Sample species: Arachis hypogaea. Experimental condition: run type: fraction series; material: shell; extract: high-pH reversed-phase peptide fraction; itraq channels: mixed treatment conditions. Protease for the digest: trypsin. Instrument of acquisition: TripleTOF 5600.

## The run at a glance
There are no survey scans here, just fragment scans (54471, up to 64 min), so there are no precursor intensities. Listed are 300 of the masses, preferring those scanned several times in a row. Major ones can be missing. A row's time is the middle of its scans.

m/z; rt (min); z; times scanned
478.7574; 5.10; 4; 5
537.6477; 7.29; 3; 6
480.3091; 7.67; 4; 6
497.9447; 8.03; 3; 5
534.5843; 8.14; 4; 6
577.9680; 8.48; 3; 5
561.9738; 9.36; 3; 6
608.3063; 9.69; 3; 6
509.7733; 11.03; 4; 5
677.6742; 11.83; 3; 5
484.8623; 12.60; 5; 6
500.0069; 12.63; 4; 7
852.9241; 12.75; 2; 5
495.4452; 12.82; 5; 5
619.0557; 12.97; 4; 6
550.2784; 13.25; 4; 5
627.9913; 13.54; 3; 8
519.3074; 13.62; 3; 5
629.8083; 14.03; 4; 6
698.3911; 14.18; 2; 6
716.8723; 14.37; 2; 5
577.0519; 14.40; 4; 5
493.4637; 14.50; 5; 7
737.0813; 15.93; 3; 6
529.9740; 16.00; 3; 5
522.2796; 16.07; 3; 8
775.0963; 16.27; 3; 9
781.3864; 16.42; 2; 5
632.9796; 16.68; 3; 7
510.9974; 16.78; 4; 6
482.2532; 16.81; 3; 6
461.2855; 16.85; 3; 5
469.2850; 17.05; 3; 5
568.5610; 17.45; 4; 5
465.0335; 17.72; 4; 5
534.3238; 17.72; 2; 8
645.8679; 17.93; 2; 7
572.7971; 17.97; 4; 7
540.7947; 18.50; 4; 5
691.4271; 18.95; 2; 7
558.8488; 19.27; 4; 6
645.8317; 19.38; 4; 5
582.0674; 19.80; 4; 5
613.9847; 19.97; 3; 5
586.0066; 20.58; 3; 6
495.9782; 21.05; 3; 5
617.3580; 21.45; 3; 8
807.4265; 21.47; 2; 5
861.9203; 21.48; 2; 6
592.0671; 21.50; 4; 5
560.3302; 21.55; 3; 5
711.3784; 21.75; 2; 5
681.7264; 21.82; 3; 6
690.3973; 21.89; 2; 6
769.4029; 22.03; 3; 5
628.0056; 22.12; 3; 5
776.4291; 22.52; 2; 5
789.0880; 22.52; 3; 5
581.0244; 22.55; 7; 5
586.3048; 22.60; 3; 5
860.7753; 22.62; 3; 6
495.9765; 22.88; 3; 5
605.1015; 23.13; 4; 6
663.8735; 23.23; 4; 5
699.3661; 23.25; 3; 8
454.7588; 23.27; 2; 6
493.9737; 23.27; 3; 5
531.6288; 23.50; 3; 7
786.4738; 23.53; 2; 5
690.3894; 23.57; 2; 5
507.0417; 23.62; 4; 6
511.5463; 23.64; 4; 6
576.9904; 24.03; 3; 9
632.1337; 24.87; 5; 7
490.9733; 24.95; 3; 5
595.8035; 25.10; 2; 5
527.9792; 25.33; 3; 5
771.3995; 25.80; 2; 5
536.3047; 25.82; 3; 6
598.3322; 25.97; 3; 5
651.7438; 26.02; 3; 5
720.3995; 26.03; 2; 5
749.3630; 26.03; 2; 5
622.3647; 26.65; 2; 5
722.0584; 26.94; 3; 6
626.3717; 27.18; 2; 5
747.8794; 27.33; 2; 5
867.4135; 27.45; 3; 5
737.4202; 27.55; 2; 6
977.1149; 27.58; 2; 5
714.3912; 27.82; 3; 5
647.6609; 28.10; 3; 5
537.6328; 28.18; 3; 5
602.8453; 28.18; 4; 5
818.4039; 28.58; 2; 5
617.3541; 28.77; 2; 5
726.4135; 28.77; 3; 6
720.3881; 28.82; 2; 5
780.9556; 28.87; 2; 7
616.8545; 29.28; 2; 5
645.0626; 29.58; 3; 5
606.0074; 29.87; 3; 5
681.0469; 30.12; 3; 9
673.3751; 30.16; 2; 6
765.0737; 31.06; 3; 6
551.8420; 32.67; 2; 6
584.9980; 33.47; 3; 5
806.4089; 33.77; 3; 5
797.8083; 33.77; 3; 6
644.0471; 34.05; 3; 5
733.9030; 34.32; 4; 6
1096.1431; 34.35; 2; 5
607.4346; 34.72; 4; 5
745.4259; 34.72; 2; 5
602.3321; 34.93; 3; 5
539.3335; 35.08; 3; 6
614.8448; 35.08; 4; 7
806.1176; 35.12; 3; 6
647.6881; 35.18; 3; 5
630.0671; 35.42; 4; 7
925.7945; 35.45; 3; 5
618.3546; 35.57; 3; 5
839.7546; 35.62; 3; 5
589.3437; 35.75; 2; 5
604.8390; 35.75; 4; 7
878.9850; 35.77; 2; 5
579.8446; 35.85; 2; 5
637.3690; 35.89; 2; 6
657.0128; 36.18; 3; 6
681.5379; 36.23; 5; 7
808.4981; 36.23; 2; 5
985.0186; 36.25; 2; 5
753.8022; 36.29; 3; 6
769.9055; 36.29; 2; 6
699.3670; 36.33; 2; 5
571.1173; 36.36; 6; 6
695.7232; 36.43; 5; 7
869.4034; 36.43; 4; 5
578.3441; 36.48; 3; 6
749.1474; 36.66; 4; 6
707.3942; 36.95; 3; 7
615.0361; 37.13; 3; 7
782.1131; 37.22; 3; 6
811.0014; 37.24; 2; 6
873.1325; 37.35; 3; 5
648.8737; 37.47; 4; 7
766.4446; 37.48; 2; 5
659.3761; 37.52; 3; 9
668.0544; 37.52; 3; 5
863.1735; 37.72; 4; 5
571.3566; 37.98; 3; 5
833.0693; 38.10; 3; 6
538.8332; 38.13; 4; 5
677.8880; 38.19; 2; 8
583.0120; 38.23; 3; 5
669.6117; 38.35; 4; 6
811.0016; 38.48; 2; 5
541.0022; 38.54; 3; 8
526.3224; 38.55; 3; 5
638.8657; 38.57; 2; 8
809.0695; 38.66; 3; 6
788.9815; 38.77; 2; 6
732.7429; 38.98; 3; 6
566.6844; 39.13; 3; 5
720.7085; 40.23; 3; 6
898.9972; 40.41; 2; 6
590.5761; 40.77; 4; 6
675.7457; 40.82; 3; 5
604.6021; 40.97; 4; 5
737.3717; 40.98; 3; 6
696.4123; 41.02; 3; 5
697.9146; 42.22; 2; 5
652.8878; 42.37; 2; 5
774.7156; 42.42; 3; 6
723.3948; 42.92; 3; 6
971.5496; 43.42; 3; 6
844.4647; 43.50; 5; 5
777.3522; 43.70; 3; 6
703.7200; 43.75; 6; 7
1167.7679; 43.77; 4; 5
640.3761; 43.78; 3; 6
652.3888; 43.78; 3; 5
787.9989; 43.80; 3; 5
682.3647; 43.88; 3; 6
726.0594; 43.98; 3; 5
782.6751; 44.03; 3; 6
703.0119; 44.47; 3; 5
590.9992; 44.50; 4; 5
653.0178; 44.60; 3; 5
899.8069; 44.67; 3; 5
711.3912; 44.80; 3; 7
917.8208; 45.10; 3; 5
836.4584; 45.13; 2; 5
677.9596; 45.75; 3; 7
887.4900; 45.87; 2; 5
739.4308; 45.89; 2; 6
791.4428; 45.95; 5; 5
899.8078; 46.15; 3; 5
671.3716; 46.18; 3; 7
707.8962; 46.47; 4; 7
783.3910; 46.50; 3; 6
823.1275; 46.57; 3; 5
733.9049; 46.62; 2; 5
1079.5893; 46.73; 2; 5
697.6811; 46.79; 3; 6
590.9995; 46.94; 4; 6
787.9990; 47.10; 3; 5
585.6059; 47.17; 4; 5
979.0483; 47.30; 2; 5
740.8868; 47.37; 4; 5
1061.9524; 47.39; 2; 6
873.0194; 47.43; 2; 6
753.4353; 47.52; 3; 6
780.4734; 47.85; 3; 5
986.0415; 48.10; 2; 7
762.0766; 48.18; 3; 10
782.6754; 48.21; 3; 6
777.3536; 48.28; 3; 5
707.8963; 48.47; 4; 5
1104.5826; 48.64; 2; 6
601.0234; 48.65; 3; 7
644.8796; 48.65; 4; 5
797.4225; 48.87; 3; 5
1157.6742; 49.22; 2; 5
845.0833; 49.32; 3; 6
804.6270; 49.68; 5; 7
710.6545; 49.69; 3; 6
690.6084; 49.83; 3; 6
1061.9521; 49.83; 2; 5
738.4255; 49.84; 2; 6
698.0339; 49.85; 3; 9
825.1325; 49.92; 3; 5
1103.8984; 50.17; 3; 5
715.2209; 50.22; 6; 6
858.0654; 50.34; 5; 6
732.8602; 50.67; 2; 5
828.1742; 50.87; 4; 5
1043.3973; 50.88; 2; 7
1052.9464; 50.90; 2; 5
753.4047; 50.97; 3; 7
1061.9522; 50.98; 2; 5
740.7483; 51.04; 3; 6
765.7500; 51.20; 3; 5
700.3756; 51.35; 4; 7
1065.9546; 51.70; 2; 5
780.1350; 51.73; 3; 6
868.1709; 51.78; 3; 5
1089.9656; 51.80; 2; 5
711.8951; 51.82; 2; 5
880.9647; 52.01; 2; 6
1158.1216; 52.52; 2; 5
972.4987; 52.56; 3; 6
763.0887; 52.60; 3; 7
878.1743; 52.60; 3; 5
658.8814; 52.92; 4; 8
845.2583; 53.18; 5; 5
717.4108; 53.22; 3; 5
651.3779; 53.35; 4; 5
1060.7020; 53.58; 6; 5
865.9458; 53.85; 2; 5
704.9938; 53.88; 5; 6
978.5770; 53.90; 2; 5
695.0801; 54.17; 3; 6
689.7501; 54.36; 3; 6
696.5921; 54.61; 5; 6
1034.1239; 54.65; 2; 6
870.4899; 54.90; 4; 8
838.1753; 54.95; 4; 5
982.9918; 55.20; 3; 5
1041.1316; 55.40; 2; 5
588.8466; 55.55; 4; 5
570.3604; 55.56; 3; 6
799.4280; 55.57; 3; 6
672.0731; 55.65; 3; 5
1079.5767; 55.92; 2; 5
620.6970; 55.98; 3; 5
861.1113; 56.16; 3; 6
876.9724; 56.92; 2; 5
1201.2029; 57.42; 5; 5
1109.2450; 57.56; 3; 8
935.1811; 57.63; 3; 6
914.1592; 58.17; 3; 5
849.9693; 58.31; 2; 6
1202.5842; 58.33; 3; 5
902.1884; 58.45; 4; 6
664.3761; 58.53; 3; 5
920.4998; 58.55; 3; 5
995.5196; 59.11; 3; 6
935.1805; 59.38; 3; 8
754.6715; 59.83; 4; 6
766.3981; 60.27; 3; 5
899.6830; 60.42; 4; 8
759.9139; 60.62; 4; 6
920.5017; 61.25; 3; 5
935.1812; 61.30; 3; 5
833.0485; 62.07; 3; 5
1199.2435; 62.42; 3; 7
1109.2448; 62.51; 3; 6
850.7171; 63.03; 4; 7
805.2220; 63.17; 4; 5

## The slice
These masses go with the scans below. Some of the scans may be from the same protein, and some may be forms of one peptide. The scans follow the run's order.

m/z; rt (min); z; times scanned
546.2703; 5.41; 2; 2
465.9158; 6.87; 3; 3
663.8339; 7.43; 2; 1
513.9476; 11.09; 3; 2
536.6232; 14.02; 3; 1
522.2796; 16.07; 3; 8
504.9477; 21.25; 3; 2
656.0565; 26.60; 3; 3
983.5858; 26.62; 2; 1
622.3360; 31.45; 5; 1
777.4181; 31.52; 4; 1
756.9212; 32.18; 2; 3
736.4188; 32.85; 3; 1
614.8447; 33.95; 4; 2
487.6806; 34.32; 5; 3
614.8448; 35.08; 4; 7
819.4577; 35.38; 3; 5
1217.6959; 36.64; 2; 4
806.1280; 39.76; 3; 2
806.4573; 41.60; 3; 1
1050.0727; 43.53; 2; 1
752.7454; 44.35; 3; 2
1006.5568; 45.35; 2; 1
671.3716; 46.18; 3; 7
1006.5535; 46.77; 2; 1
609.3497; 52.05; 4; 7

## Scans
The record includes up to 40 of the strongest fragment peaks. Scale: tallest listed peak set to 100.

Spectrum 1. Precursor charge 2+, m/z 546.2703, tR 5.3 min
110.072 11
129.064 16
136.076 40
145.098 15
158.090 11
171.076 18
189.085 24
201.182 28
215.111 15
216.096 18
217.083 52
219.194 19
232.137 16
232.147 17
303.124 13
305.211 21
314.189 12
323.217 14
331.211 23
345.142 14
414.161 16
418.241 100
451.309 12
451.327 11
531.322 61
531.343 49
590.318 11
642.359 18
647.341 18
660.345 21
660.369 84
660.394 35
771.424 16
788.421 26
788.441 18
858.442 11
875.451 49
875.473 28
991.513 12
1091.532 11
Assigned peaks: y4 at 418.241; y6 at 660.369; y5 at 531.322; b2 at 217.083; y8 at 875.451; y7 at 788.421; a2 at 189.085; y3 at 331.211; int SQ at 216.096; y6-H2O at 642.359; b4-H2O at 414.161; y2 at 232.137; y2-NH3 at 215.111; int SQE at 345.142; y8-NH3 at 858.442; precursor at 1091.532; y1-NH3 at 158.090
Sequence: TDSQEISVGR, firm, 99%

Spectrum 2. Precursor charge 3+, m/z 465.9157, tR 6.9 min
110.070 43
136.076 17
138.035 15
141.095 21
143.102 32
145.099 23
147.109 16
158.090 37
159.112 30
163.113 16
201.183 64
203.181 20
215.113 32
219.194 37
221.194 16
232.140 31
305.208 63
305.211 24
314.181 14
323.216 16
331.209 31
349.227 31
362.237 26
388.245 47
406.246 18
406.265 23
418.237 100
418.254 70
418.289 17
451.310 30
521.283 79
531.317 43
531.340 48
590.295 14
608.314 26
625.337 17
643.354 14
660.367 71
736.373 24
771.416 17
Relative to scan 1, the neutral mass is about 304.20 Da heavier. The peaks in common include scan 1's y2, y3, y4, y5 and y6. Shifted by that mass: scan 1's b2 to 521.283.
Assigned peaks: y4 at 418.237; b2 at 521.283; y6 at 660.367; y5 at 531.317; y1-NH3 at 158.090; y2-NH3 at 215.113; y2 at 232.140; y3 at 331.209; b3 at 608.314; cleaved tag at 305.211; b4 at 736.373; b1 at 406.265; b3-H2O at 590.295; y3-NH3 at 314.181
Sequence: [iTRAQ8plex]-TDSQEISVGR, firm, 99%

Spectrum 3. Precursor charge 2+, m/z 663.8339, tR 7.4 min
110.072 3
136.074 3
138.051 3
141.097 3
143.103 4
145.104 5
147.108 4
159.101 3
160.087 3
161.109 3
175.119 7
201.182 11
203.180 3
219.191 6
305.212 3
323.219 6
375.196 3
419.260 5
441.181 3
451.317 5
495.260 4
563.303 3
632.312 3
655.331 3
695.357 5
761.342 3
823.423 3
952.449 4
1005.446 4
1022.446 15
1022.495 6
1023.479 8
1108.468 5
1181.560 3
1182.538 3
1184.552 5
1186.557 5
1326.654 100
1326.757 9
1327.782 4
Assigned peaks: precursor at 1326.654; y1 at 175.119; b1 at 419.260; b3 at 695.357; b5 at 952.449; y3 at 375.196; y5 at 632.312; y6 at 761.342; cleaved tag at 305.212; b4 at 823.423; precursor-NH3++ at 655.331
Sequence: [iTRAQ8plex]-NFEQEAER, fair, 75%; else none of these, speculative, 25%

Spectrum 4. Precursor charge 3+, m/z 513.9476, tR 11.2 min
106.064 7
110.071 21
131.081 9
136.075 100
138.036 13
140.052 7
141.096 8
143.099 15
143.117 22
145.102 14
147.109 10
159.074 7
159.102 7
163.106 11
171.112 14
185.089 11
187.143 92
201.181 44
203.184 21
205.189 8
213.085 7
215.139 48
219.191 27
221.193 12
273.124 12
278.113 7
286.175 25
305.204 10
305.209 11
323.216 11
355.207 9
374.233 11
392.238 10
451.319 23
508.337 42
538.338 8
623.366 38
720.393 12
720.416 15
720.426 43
Assigned peaks: immonium Y at 136.075; a2 at 187.143; b2 at 215.139; y2 at 508.337; y3 at 623.366; b3 at 286.175; y1 at 451.319; int AV-CO at 143.117; y4 at 720.416; int AV at 171.112; cleaved tag at 305.209; int SA-CO at 131.081; int PD at 213.085; int SA at 159.074; int NY at 278.113
Sequence: TLAVSANYPDGK[iTRAQ8plex], firm, 99%

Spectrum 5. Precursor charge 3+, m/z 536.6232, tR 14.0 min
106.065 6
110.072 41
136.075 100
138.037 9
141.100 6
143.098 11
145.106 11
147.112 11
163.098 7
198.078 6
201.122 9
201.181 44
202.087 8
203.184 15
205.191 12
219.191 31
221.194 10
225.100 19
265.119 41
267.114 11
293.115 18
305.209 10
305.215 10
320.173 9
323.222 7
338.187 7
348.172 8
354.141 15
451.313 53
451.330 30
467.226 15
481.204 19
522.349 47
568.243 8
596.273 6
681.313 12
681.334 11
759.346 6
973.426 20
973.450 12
Assigned peaks: immonium Y at 136.075; y1 at 451.313; y2 at 522.349; a2 at 265.119; immonium H at 110.072; b8 at 973.426; int HEVD at 481.204; int SH at 225.100; b2 at 293.115; int ELSH at 467.226; int SHE at 354.141; cleaved tag at 305.215; int LS at 201.122; b6 at 759.346
Sequence: YELSHEVDLAK[iTRAQ8plex], firm, 99%

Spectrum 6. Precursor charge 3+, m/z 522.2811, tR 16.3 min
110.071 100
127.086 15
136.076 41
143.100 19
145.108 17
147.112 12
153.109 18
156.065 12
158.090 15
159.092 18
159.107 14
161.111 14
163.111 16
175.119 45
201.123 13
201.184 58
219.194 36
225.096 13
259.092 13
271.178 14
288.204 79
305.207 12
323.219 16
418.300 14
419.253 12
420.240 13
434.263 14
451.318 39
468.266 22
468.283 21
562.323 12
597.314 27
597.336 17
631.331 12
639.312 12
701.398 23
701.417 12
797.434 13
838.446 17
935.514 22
Assigned peaks: immonium H at 110.071; y2 at 288.204; y1 at 175.119; immonium Y at 136.076; b2 at 597.314; b1 at 468.283; y1-NH3 at 158.090; y2-NH3 at 271.178; int LS at 201.123; int SH at 225.096; b4 at 797.434; y5 at 631.331; b8++ at 639.312
Sequence: [iTRAQ8plex]-YELSHEVDLR, firm, 99%

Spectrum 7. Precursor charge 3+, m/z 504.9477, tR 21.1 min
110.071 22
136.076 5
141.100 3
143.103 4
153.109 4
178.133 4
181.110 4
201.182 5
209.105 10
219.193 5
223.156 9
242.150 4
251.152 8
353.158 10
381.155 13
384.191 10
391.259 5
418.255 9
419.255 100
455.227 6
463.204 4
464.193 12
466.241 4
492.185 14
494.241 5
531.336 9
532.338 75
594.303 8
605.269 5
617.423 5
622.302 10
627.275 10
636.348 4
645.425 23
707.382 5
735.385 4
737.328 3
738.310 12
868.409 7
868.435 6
Assigned peaks: b1 at 419.255; b2 at 532.338; b3 at 645.425; immonium H at 110.071; int GDAH at 381.155; y7-NH3 at 738.310; y6 at 627.275; y3 at 384.191; int AH at 209.105; int HI-CO at 223.156; int HI at 251.152; y8 at 868.409; y4 at 455.227; a1 at 391.259; a3 at 617.423; int LQ at 242.150; int AH-CO at 181.110; y7-H2O at 737.328
Sequence: [iTRAQ8plex]-NLILQGDAHID, firm, 99%

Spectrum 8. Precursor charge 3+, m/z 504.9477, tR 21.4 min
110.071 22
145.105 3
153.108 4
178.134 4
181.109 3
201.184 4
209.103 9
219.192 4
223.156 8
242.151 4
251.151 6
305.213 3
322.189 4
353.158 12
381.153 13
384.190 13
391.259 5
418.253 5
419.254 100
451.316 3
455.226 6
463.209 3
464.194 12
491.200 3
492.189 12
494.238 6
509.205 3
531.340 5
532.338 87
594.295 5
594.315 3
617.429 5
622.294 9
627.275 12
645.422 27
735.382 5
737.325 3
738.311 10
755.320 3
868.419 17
Same precursor as scan 7 and at about the same time. Recurring here: scan 7's b1, b2, b3, y3, y4, y6 and y8.
Assigned peaks: b1 at 419.254; b2 at 532.338; b3 at 645.422; immonium H at 110.071; y8 at 868.419; y3 at 384.190; int GDAH at 381.153; y6 at 627.275; y7-NH3 at 738.311; int AH at 209.103; int HI-CO at 223.156; int HI at 251.151; y4 at 455.226; a3 at 617.429; a1 at 391.259; int LQ at 242.151; int AHI at 322.189; cleaved tag at 305.213; int AH-CO at 181.109; y7 at 755.320; y7-H2O at 737.325
Sequence: [iTRAQ8plex]-NLILQGDAHID, firm, 99%

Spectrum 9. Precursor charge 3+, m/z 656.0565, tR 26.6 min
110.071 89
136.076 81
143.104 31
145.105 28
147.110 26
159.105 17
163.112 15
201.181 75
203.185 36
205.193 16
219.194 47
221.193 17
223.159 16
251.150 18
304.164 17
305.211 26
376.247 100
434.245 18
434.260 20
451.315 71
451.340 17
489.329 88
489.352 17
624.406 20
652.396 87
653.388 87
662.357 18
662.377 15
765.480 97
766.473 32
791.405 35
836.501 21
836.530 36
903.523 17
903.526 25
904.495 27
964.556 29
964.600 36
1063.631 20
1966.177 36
Assigned peaks: b1 at 376.247; b4 at 765.480; immonium H at 110.071; b2 at 489.329; b3 at 652.396; y3 at 653.388; immonium Y at 136.076; y1 at 451.315; b5 at 836.530; y4 at 766.473; cleaved tag at 305.211; b7 at 1063.631; a3 at 624.406; int HL at 251.150; y5 at 903.523
Sequence: [iTRAQ8plex]-ALYLAQVHLSDK[iTRAQ8plex], firm, 99%

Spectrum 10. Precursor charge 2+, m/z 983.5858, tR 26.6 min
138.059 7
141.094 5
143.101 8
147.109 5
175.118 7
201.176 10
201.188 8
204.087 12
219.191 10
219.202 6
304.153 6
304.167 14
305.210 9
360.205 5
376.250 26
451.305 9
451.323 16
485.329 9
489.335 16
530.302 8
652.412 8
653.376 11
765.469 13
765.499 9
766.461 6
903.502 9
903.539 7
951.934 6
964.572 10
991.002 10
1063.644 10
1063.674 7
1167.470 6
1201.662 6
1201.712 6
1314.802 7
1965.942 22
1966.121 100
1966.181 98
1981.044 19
The same neutral mass as scan 9, in a different charge state and at about the same time. Shared peaks include scan 9's b1, b2, b4, b7, y1, y3 and y4.
Assigned peaks: b1 at 376.250; b2 at 489.335; y1 at 451.323; b4 at 765.469; y3 at 653.376; b6 at 964.572; b7 at 1063.644; cleaved tag at 305.210; y4 at 766.461; y8 at 1201.662
Sequence: [iTRAQ8plex]-ALYLAQVHLSDK[iTRAQ8plex], firm, 99%

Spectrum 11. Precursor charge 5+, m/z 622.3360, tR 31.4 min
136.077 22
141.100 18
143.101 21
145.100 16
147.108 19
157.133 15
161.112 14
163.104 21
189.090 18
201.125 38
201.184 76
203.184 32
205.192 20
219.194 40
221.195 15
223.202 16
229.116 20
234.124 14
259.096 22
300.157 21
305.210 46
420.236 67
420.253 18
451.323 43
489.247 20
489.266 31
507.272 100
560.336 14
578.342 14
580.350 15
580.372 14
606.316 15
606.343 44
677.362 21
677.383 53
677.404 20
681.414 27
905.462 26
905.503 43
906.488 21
Assigned peaks: b2 at 507.272; b1 at 420.236; b4 at 677.383; b3 at 606.343; y1 at 451.323; b6 at 905.503; b2-H2O at 489.266; y3 at 681.414; int ALD at 300.157; y2 at 580.350; a3 at 578.342
Sequence: [iTRAQ8plex]-N[Deamidated]SVALDIVNFGEEDEGK[iTRAQ8plex]TEK[iTRAQ8plex], good, 90%

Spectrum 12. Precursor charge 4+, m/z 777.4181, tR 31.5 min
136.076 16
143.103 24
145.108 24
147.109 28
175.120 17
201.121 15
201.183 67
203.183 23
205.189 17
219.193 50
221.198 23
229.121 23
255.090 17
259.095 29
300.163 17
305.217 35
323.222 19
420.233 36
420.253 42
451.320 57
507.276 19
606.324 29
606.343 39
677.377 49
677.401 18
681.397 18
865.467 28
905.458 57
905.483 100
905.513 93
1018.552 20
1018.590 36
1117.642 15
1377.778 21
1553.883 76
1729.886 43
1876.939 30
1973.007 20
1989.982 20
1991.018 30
Assigned peaks: y1 at 451.320; y10 at 1729.886; y12 at 1991.018; y11 at 1876.939; y10++ at 865.467; b10 at 1377.778; y12-H2O at 1973.007; y3 at 681.397
Sequence: [iTRAQ8plex]-NSVALDIVNFGEEDEGK[iTRAQ8plex]TEK[iTRAQ8plex], good, 90%

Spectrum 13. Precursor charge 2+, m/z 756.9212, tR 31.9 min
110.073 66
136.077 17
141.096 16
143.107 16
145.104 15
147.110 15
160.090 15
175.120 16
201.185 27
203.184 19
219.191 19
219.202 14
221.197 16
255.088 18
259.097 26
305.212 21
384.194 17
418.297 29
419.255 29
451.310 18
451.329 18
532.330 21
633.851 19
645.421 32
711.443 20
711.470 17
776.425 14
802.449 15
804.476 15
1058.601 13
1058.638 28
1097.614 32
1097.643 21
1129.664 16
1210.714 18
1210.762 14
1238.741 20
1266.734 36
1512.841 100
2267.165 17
Same neutral mass as scan 7, in a different charge state, but 11 min later. The peaks in common include that scan's b1, b2, b3 and y3.
Assigned peaks: immonium H at 110.073; b9 at 1266.734; b3 at 645.421; b1 at 419.255; cleaved tag at 305.212; b2 at 532.330; b9++ at 633.851; y3 at 384.194; b8 at 1129.664; b7 at 1058.601
Sequence: [iTRAQ8plex]-NLILQGDAHID, firm, 98%

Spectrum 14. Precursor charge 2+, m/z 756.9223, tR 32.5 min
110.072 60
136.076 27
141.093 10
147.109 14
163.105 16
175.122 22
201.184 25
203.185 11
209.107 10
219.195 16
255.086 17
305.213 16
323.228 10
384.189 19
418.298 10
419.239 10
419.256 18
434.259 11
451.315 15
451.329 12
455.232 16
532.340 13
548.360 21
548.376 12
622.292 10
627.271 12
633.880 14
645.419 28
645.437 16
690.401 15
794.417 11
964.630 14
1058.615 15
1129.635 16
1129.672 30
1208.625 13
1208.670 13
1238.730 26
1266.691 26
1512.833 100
The same precursor as scan 13. Recurring here: that scan's b1, b2, b3, b7 and y3.
Assigned peaks: precursor at 1512.833; immonium H at 110.072; b3 at 645.419; b9 at 1266.691; y3 at 384.189; b1 at 419.256; y4 at 455.232; b8 at 1129.635; cleaved tag at 305.213; b7 at 1058.615; b10++ at 690.401; b2 at 532.340; y6 at 627.271
Sequence: [iTRAQ8plex]-NLILQGDAHID, firm, 99%

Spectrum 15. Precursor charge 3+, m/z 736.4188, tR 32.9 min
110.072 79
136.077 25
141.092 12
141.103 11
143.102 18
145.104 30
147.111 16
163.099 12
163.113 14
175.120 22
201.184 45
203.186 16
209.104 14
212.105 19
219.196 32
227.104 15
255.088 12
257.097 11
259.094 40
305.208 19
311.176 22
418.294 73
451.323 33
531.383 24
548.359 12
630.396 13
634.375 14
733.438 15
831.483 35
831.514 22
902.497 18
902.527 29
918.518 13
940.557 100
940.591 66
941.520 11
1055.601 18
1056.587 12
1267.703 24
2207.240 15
Assigned peaks: y8 at 940.557; immonium H at 110.072; b1 at 418.294; b5 at 831.483; b6 at 902.527; b9 at 1267.703; b2 at 531.383; y1 at 175.120; int PN at 212.105; y9 at 1055.601; precursor at 2207.240; int AH at 209.104; y5 at 630.396
Sequence: [iTRAQ8plex]-ILQGDAHIDPNVLQLTR, firm, 99%

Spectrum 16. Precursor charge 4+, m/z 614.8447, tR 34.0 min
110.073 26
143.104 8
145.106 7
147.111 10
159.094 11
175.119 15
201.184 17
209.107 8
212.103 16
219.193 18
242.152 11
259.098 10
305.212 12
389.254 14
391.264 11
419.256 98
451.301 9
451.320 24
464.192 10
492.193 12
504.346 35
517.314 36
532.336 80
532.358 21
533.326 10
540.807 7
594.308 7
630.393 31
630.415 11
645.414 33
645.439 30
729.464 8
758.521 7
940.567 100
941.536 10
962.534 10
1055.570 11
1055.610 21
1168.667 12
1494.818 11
Compared with scan 15, the neutral mass is about 249.12 Da heavier. Shared peaks include scan 15's y1, y5 and y8.
Assigned peaks: y8 at 940.567; b1 at 419.256; b2 at 532.336; y4 at 517.314; a2 at 504.346; b3 at 645.414; y5 at 630.393; immonium H at 110.073; int PN at 212.103; y1 at 175.119; y3 at 389.254; y10 at 1168.667; cleaved tag at 305.212; int LQ at 242.152; y9 at 1055.570; a1 at 391.264; y6 at 729.464; b4 at 758.521
Sequence: [iTRAQ8plex]-NLILQGDAHIDPNVLQLTR plus a sodium ion in place of a proton (+21.982 Da), site not determined, good, 90%

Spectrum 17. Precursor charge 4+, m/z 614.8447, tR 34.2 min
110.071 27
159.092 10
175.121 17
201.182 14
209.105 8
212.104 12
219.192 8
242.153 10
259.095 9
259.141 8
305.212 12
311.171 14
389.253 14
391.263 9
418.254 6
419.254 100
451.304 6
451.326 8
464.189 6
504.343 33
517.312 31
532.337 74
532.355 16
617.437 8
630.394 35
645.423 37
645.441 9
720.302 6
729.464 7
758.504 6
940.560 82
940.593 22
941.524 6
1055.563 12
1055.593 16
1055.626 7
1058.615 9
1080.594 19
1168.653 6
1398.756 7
The same precursor as scan 16 and at about the same time. Recurring here: scan 16's y1, y3, y4, y5, y6, y8, y9 and y10.
Assigned peaks: b1 at 419.254; y8 at 940.560; b2 at 532.337; b3 at 645.423; y5 at 630.394; a2 at 504.343; y4 at 517.312; immonium H at 110.071; b7 at 1080.594; y1 at 175.121; y9 at 1055.593; y3 at 389.253; int PNV at 311.171; int PN at 212.104; cleaved tag at 305.212; int LQ at 242.153; a1 at 391.263; int AH at 209.105; y2-NH3 at 259.141; a3 at 617.437; y6 at 729.464; b4 at 758.504; y10 at 1168.653
Sequence: [iTRAQ8plex]-NLILQGDAHIDPNVLQLTR, carrying a sodium ion in place of a proton (+21.982 Da) at an undetermined site, good, 90%

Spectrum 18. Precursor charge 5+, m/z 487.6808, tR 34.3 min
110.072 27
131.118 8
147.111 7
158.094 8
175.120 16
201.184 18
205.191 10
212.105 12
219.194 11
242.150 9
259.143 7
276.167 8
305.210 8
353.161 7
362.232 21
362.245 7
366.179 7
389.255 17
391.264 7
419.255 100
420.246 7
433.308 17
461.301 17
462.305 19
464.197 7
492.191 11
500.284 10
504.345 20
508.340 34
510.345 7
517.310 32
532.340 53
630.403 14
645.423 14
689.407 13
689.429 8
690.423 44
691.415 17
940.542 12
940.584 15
Compared with scan 16, this peptide measures about 21.98 Da lighter. Shared peaks include that scan's b1, b2, b3, y1, y3, y4 and y5.
Assigned peaks: b1 at 419.255; b2 at 532.340; y4 at 517.310; immonium H at 110.072; a2 at 504.345; y3 at 389.255; y1 at 175.120; y5 at 630.403; b3 at 645.423; int PN at 212.105; y8 at 940.542; y4-NH3 at 500.284; int LQ at 242.150; y1-NH3 at 158.094; y2 at 276.167; a1 at 391.264; y2-NH3 at 259.143; int HID at 366.179
Sequence: [iTRAQ8plex]-NLILQGDAHIDPNVLQLTR, firm, 99%

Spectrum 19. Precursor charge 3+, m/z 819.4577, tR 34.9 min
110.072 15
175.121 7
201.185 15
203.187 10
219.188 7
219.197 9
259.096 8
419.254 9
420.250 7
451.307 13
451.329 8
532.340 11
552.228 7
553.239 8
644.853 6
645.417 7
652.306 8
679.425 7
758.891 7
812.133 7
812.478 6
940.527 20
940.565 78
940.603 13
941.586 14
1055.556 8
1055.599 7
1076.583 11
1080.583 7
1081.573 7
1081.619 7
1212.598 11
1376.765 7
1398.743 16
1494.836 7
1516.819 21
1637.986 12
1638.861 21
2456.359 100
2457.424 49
Assigned peaks: precursor at 2456.359; y8 at 940.565; b11 at 1516.819; immonium H at 110.072; b2 at 532.340; b1 at 419.254; y1 at 175.121; y12 at 1376.765; b3 at 645.417; b11++ at 758.891; y9 at 1055.599; b7 at 1080.583; b9++ at 644.853
Sequence: [iTRAQ8plex]-NLILQGDAHIDPNVLQLTR with a sodium ion in place of a proton (+21.982 Da) (unlocalised), tentative, 40%; else none of these, tentative, 60%

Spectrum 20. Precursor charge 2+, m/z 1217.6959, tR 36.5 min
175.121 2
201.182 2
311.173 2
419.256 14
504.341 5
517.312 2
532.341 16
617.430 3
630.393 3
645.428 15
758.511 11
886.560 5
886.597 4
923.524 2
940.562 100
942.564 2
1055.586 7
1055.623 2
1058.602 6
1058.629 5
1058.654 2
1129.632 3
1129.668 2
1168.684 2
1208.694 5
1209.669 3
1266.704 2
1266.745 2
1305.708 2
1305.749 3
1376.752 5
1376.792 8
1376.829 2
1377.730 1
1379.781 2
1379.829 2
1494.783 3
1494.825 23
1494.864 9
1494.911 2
Same neutral mass as scan 18, in a different charge state, but 2 min later. Shared peaks include scan 18's b1, b2, b3, y1, y4, y5 and y8.
Assigned peaks: y8 at 940.562; b11 at 1494.825; b2 at 532.341; b3 at 645.428; b1 at 419.256; b4 at 758.511; y9 at 1055.586; b7 at 1058.602; precursor-H2O++ at 1208.694; a2 at 504.341; b5 at 886.560; y12 at 1376.752; y5 at 630.393; a3 at 617.430; b10 at 1379.781; y4 at 517.312; y11 at 1305.708; b9 at 1266.704; y1 at 175.121; b8 at 1129.668; y8-NH3 at 923.524; y10 at 1168.684; int PNV at 311.173
Sequence: [iTRAQ8plex]-NLILQGDAHIDPNVLQLTR, firm, 99%

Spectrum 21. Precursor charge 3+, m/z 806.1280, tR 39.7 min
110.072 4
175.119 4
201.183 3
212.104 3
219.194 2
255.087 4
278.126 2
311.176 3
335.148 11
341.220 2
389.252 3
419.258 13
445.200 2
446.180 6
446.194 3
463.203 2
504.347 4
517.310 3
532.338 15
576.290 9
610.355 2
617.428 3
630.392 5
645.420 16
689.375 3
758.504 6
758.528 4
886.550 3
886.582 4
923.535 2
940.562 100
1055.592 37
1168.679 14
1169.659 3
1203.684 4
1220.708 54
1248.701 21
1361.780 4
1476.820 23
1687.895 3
Relative to scan 18, the neutral mass is about 18.01 Da lighter. Shared peaks include that scan's b1, b2, b3, y1, y3, y4, y5 and y8.
Assigned peaks: y8 at 940.562; a9 at 1220.708; y9 at 1055.592; b11 at 1476.820; b9 at 1248.701; b3 at 645.420; b2 at 532.338; y10 at 1168.679; b1 at 419.258; b4 at 758.504; y5 at 630.392; b10 at 1361.780; a2 at 504.347; immonium H at 110.072; y1 at 175.119; b5 at 886.582; b13 at 1687.895; int PN at 212.104; a3 at 617.428; y4 at 517.310; y3 at 389.252; y8-NH3 at 923.535; int VLQ at 341.220
Sequence: [iTRAQ8plex]-NLILQGD[Dehydrated]AHIDPNVLQLTR, good, 85%; else none of these, speculative, 15%

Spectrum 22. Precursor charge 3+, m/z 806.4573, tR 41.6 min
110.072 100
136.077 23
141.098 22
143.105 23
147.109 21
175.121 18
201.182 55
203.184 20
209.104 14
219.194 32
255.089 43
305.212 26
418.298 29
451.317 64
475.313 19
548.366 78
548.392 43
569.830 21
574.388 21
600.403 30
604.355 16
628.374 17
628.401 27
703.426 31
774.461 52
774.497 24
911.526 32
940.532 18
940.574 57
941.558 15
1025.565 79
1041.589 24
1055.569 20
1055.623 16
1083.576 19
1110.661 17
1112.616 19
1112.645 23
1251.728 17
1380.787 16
Assigned peaks: immonium H at 110.072; y8 at 940.574; a3 at 600.403; b3 at 628.401; cleaved tag at 305.212; b7 at 1041.589; y9 at 1055.569; b8 at 1112.616; y1 at 175.121
Sequence: [iTRAQ8plex]-N[Ammonia-loss]LILQGDAHIDPNVLQLTR, speculative, 35%; else [iTRAQ8plex]-LRGTLRWFM[Oxidation]AWMPK[iTRAQ8plex], speculative, 15%; else none of these, tentative, 50%
Different peptides fit this precursor.

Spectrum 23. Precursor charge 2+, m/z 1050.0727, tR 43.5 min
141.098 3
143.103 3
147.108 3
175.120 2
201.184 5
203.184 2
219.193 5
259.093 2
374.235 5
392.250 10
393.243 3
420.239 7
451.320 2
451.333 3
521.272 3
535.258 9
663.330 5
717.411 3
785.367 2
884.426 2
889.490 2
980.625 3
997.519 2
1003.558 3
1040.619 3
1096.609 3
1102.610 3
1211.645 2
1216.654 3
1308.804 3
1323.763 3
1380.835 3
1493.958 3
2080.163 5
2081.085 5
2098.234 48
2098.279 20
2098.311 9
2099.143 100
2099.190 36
Assigned peaks: precursor at 2099.143; a1 at 392.250; b2 at 535.258; b1 at 420.239; b3 at 663.330; b7 at 1102.610; y10 at 1096.609; y5 at 521.272; y9 at 997.519; y1 at 175.120; y7 at 785.367; b5 at 889.490
Sequence: [iTRAQ8plex]-DDQILNVLVTYTASSR, good, 90%

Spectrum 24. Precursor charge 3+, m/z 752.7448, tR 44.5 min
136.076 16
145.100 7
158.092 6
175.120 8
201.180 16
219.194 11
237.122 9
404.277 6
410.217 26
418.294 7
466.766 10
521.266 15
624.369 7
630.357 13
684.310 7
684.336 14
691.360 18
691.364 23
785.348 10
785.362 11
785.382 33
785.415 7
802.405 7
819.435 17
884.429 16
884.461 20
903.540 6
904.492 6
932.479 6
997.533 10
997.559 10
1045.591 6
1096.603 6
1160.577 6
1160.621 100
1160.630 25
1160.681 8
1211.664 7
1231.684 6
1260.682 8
Relative to scan 23, this peptide measures about 157.08 Da heavier. Recurring here: scan 23's y1, y5, y7, y9 and y10.
Assigned peaks: b7 at 1160.621; y7 at 785.382; b4++ at 410.217; b3 at 691.364; y8 at 884.461; b4 at 819.435; immonium Y at 136.076; y5 at 521.266; y6 at 684.336; b8++ at 630.357; y9 at 997.533; b5++ at 466.766; y1 at 175.120; b4-NH3 at 802.405; b6 at 1045.591; y10 at 1096.603; y1-NH3 at 158.092
Sequence: [iTRAQ8plex]-RDDQILN[Deamidated]VLVTYTASSR, firm, 98%

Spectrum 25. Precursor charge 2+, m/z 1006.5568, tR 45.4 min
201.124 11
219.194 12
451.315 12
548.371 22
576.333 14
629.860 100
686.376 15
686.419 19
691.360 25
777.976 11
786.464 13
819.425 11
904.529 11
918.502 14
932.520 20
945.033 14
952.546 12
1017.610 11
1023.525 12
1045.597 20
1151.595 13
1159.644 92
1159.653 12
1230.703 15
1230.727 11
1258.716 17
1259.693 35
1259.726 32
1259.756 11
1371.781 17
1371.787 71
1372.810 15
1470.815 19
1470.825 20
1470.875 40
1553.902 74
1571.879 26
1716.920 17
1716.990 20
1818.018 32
Compared with scan 24, this peptide measures about 244.11 Da lighter. Recurring here: scan 24's b3, b4 and b6.
Assigned peaks: b8++ at 629.860; b7 at 1159.644; b11-H2O at 1553.902; b9 at 1371.787; b10 at 1470.875; b13-H2O at 1818.018; b11 at 1571.879; b3 at 691.360; b6 at 1045.597; b12-H2O at 1716.990; b5 at 932.520; b8 at 1258.716; b2 at 576.333; b13++ at 918.502; b14-H2O++ at 945.033; b11++ at 786.464; b4 at 819.425; int VT at 201.124
Sequence: [iTRAQ8plex]-RDDQILNVLVTYTAS, firm, 99%

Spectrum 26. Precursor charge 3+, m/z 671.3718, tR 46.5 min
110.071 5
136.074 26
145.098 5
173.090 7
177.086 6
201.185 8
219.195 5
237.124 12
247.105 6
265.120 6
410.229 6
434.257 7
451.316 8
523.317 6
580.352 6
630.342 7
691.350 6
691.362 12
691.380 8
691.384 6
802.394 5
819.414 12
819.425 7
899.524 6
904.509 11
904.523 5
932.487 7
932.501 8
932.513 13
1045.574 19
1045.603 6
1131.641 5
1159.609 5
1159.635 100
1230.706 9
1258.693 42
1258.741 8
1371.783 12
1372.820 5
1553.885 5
The same neutral mass as scan 25, in a different charge state. Recurring here: that scan's b3, b4, b5, b6, b7, b8 and b9.
Assigned peaks: b7 at 1159.635; b8 at 1258.693; immonium Y at 136.074; b5 at 932.513; b3 at 691.362; int TY-CO at 237.124; b9 at 1371.783; a5 at 904.509; a8 at 1230.706; b4 at 819.425; int TA at 173.090; int TY at 265.120; b6 at 1045.603; y2 at 177.086; int TY-H2O at 247.105; a7 at 1131.641; b4-NH3 at 802.394; b11-H2O at 1553.885; int TA-CO at 145.098
Sequence: [iTRAQ8plex]-RDDQILNVLVTYTAS, firm, 99%

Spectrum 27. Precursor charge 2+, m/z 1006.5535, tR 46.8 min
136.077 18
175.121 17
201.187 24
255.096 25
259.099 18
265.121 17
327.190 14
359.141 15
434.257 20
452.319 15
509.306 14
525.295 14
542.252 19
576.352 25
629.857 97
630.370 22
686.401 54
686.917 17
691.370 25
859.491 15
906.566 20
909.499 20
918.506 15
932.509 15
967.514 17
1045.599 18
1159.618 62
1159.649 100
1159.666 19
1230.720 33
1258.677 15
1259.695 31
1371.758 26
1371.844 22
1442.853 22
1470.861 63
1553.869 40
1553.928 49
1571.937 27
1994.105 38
The same neutral mass as scan 26, in a different charge state and at about the same time. The peaks in common include scan 26's b3, b5, b6 and b7.
Assigned peaks: b7 at 1159.649; b8++ at 629.857; b10 at 1470.861; b9++ at 686.401; b11-H2O at 1553.869; b11 at 1571.937; b2 at 576.352; b3 at 691.370; b13-H2O++ at 909.499; y5 at 542.252; immonium Y at 136.077; b6 at 1045.599; int TY at 265.121; y9 at 967.514; b13++ at 918.506; b12-NH3++ at 859.491; b5 at 932.509
Sequence: [iTRAQ8plex]-RDDQILNVLVTYTAS, firm, 99%

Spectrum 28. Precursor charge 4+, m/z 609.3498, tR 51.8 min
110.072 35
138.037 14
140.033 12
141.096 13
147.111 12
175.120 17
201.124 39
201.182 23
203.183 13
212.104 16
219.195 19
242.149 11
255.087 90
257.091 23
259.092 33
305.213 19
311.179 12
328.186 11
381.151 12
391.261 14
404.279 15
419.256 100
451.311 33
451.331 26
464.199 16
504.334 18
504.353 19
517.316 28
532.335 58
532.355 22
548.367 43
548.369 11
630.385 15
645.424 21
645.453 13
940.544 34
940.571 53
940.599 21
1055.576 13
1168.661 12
Same neutral mass as scan 18, at another charge, but 18 min later. The peaks in common include scan 18's b1, b2, b3, y1, y4 and y8.
Assigned peaks: b1 at 419.256; b2 at 532.335; immonium H at 110.072; y8 at 940.544; y4 at 517.316; b3 at 645.424; cleaved tag at 305.213; a2 at 504.353; y1 at 175.120; y5 at 630.385; a1 at 391.261; y9 at 1055.576; int GDAH at 381.151; y10 at 1168.661
Sequence: [iTRAQ8plex]-NLILQGDAHIDPNVLQLTR, firm, 99%

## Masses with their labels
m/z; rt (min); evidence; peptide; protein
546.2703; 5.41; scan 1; TDSQEISVGR; a variant or close relative of Lectin (A0A444XSL0)
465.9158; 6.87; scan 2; [iTRAQ8plex]-TDSQEISVGR; a variant or close relative of Lectin (A0A444XSL0)
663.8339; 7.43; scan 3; [iTRAQ8plex]-NFEQEAER (uncertain); Lectin (A0A444XSL0), if the peptide is right
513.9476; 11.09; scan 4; TLAVSANYPDGK[iTRAQ8plex]; a variant or close relative of Lectin (A0A444XSL0)
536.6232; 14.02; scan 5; YELSHEVDLAK[iTRAQ8plex]; a variant or close relative of Lectin (A0A444XSL0)
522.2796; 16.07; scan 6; [iTRAQ8plex]-YELSHEVDLR; Lectin (A0A444XSL0)
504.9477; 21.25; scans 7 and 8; [iTRAQ8plex]-NLILQGDAHID; Lectin (A0A444XSL0)
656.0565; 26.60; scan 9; [iTRAQ8plex]-ALYLAQVHLSDK[iTRAQ8plex]; Lectin (A0A444XSL0)
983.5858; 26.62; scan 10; [iTRAQ8plex]-ALYLAQVHLSDK[iTRAQ8plex]; Lectin (A0A444XSL0)
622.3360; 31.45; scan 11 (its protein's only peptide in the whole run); [iTRAQ8plex]-N[Deamidated]SVALDIVNFGEEDEGK[iTRAQ8plex]TEK[iTRAQ8plex]; 26S proteasome non-ATPase regulatory subunit 4 homolog (A0A445EUE2) (rests on one peptide)
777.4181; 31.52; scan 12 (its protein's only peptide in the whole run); [iTRAQ8plex]-NSVALDIVNFGEEDEGK[iTRAQ8plex]TEK[iTRAQ8plex]; 26S proteasome non-ATPase regulatory subunit 4 homolog (A0A445EUE2) (rests on one peptide)
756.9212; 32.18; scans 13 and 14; [iTRAQ8plex]-NLILQGDAHID; Lectin (A0A444XSL0)
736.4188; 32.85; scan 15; [iTRAQ8plex]-ILQGDAHIDPNVLQLTR; Lectin (A0A444XSL0)
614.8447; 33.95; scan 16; [iTRAQ8plex]-NLILQGDAHIDPNVLQLTR with a sodium ion in place of a proton (+21.982 Da) (unlocalised); Lectin (A0A444XSL0)
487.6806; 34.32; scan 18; [iTRAQ8plex]-NLILQGDAHIDPNVLQLTR; Lectin (A0A444XSL0)
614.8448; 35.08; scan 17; [iTRAQ8plex]-NLILQGDAHIDPNVLQLTR and a sodium ion in place of a proton (+21.982 Da), position not fixed by the fragments; Lectin (A0A444XSL0)
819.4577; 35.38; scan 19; [iTRAQ8plex]-NLILQGDAHIDPNVLQLTR with a sodium ion in place of a proton (+21.982 Da); the site is not settled (only a guess); Lectin (A0A444XSL0), if the peptide is right
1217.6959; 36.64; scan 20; [iTRAQ8plex]-NLILQGDAHIDPNVLQLTR; Lectin (A0A444XSL0)
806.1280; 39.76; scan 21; [iTRAQ8plex]-NLILQGD[Dehydrated]AHIDPNVLQLTR; Lectin (A0A444XSL0)
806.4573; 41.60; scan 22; [iTRAQ8plex]-N[Ammonia-loss]LILQGDAHIDPNVLQLTR (only a guess); Lectin (A0A444XSL0), if the peptide is right
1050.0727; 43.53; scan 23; [iTRAQ8plex]-DDQILNVLVTYTASSR; Lectin (A0A444XSL0)
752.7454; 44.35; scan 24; [iTRAQ8plex]-RDDQILN[Deamidated]VLVTYTASSR; Lectin (A0A444XSL0)
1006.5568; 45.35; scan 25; [iTRAQ8plex]-RDDQILNVLVTYTAS; Lectin (A0A444XSL0)
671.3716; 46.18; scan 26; [iTRAQ8plex]-RDDQILNVLVTYTAS; Lectin (A0A444XSL0)
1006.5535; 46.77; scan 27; [iTRAQ8plex]-RDDQILNVLVTYTAS; Lectin (A0A444XSL0)
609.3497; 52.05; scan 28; [iTRAQ8plex]-NLILQGDAHIDPNVLQLTR; Lectin (A0A444XSL0)

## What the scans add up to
- Scans 1, 2, 4, 5, 6, 7, 8, 9, 10, 13, 14, 15, 16, 17, 18, 20, 21, 23, 24, 25, 26, 27 and 28: 11 peptides of Lectin (Ahy_B09g098987, A0A444XSL0) or of its close relatives. Scans 3, 19 and 22 may belong here too.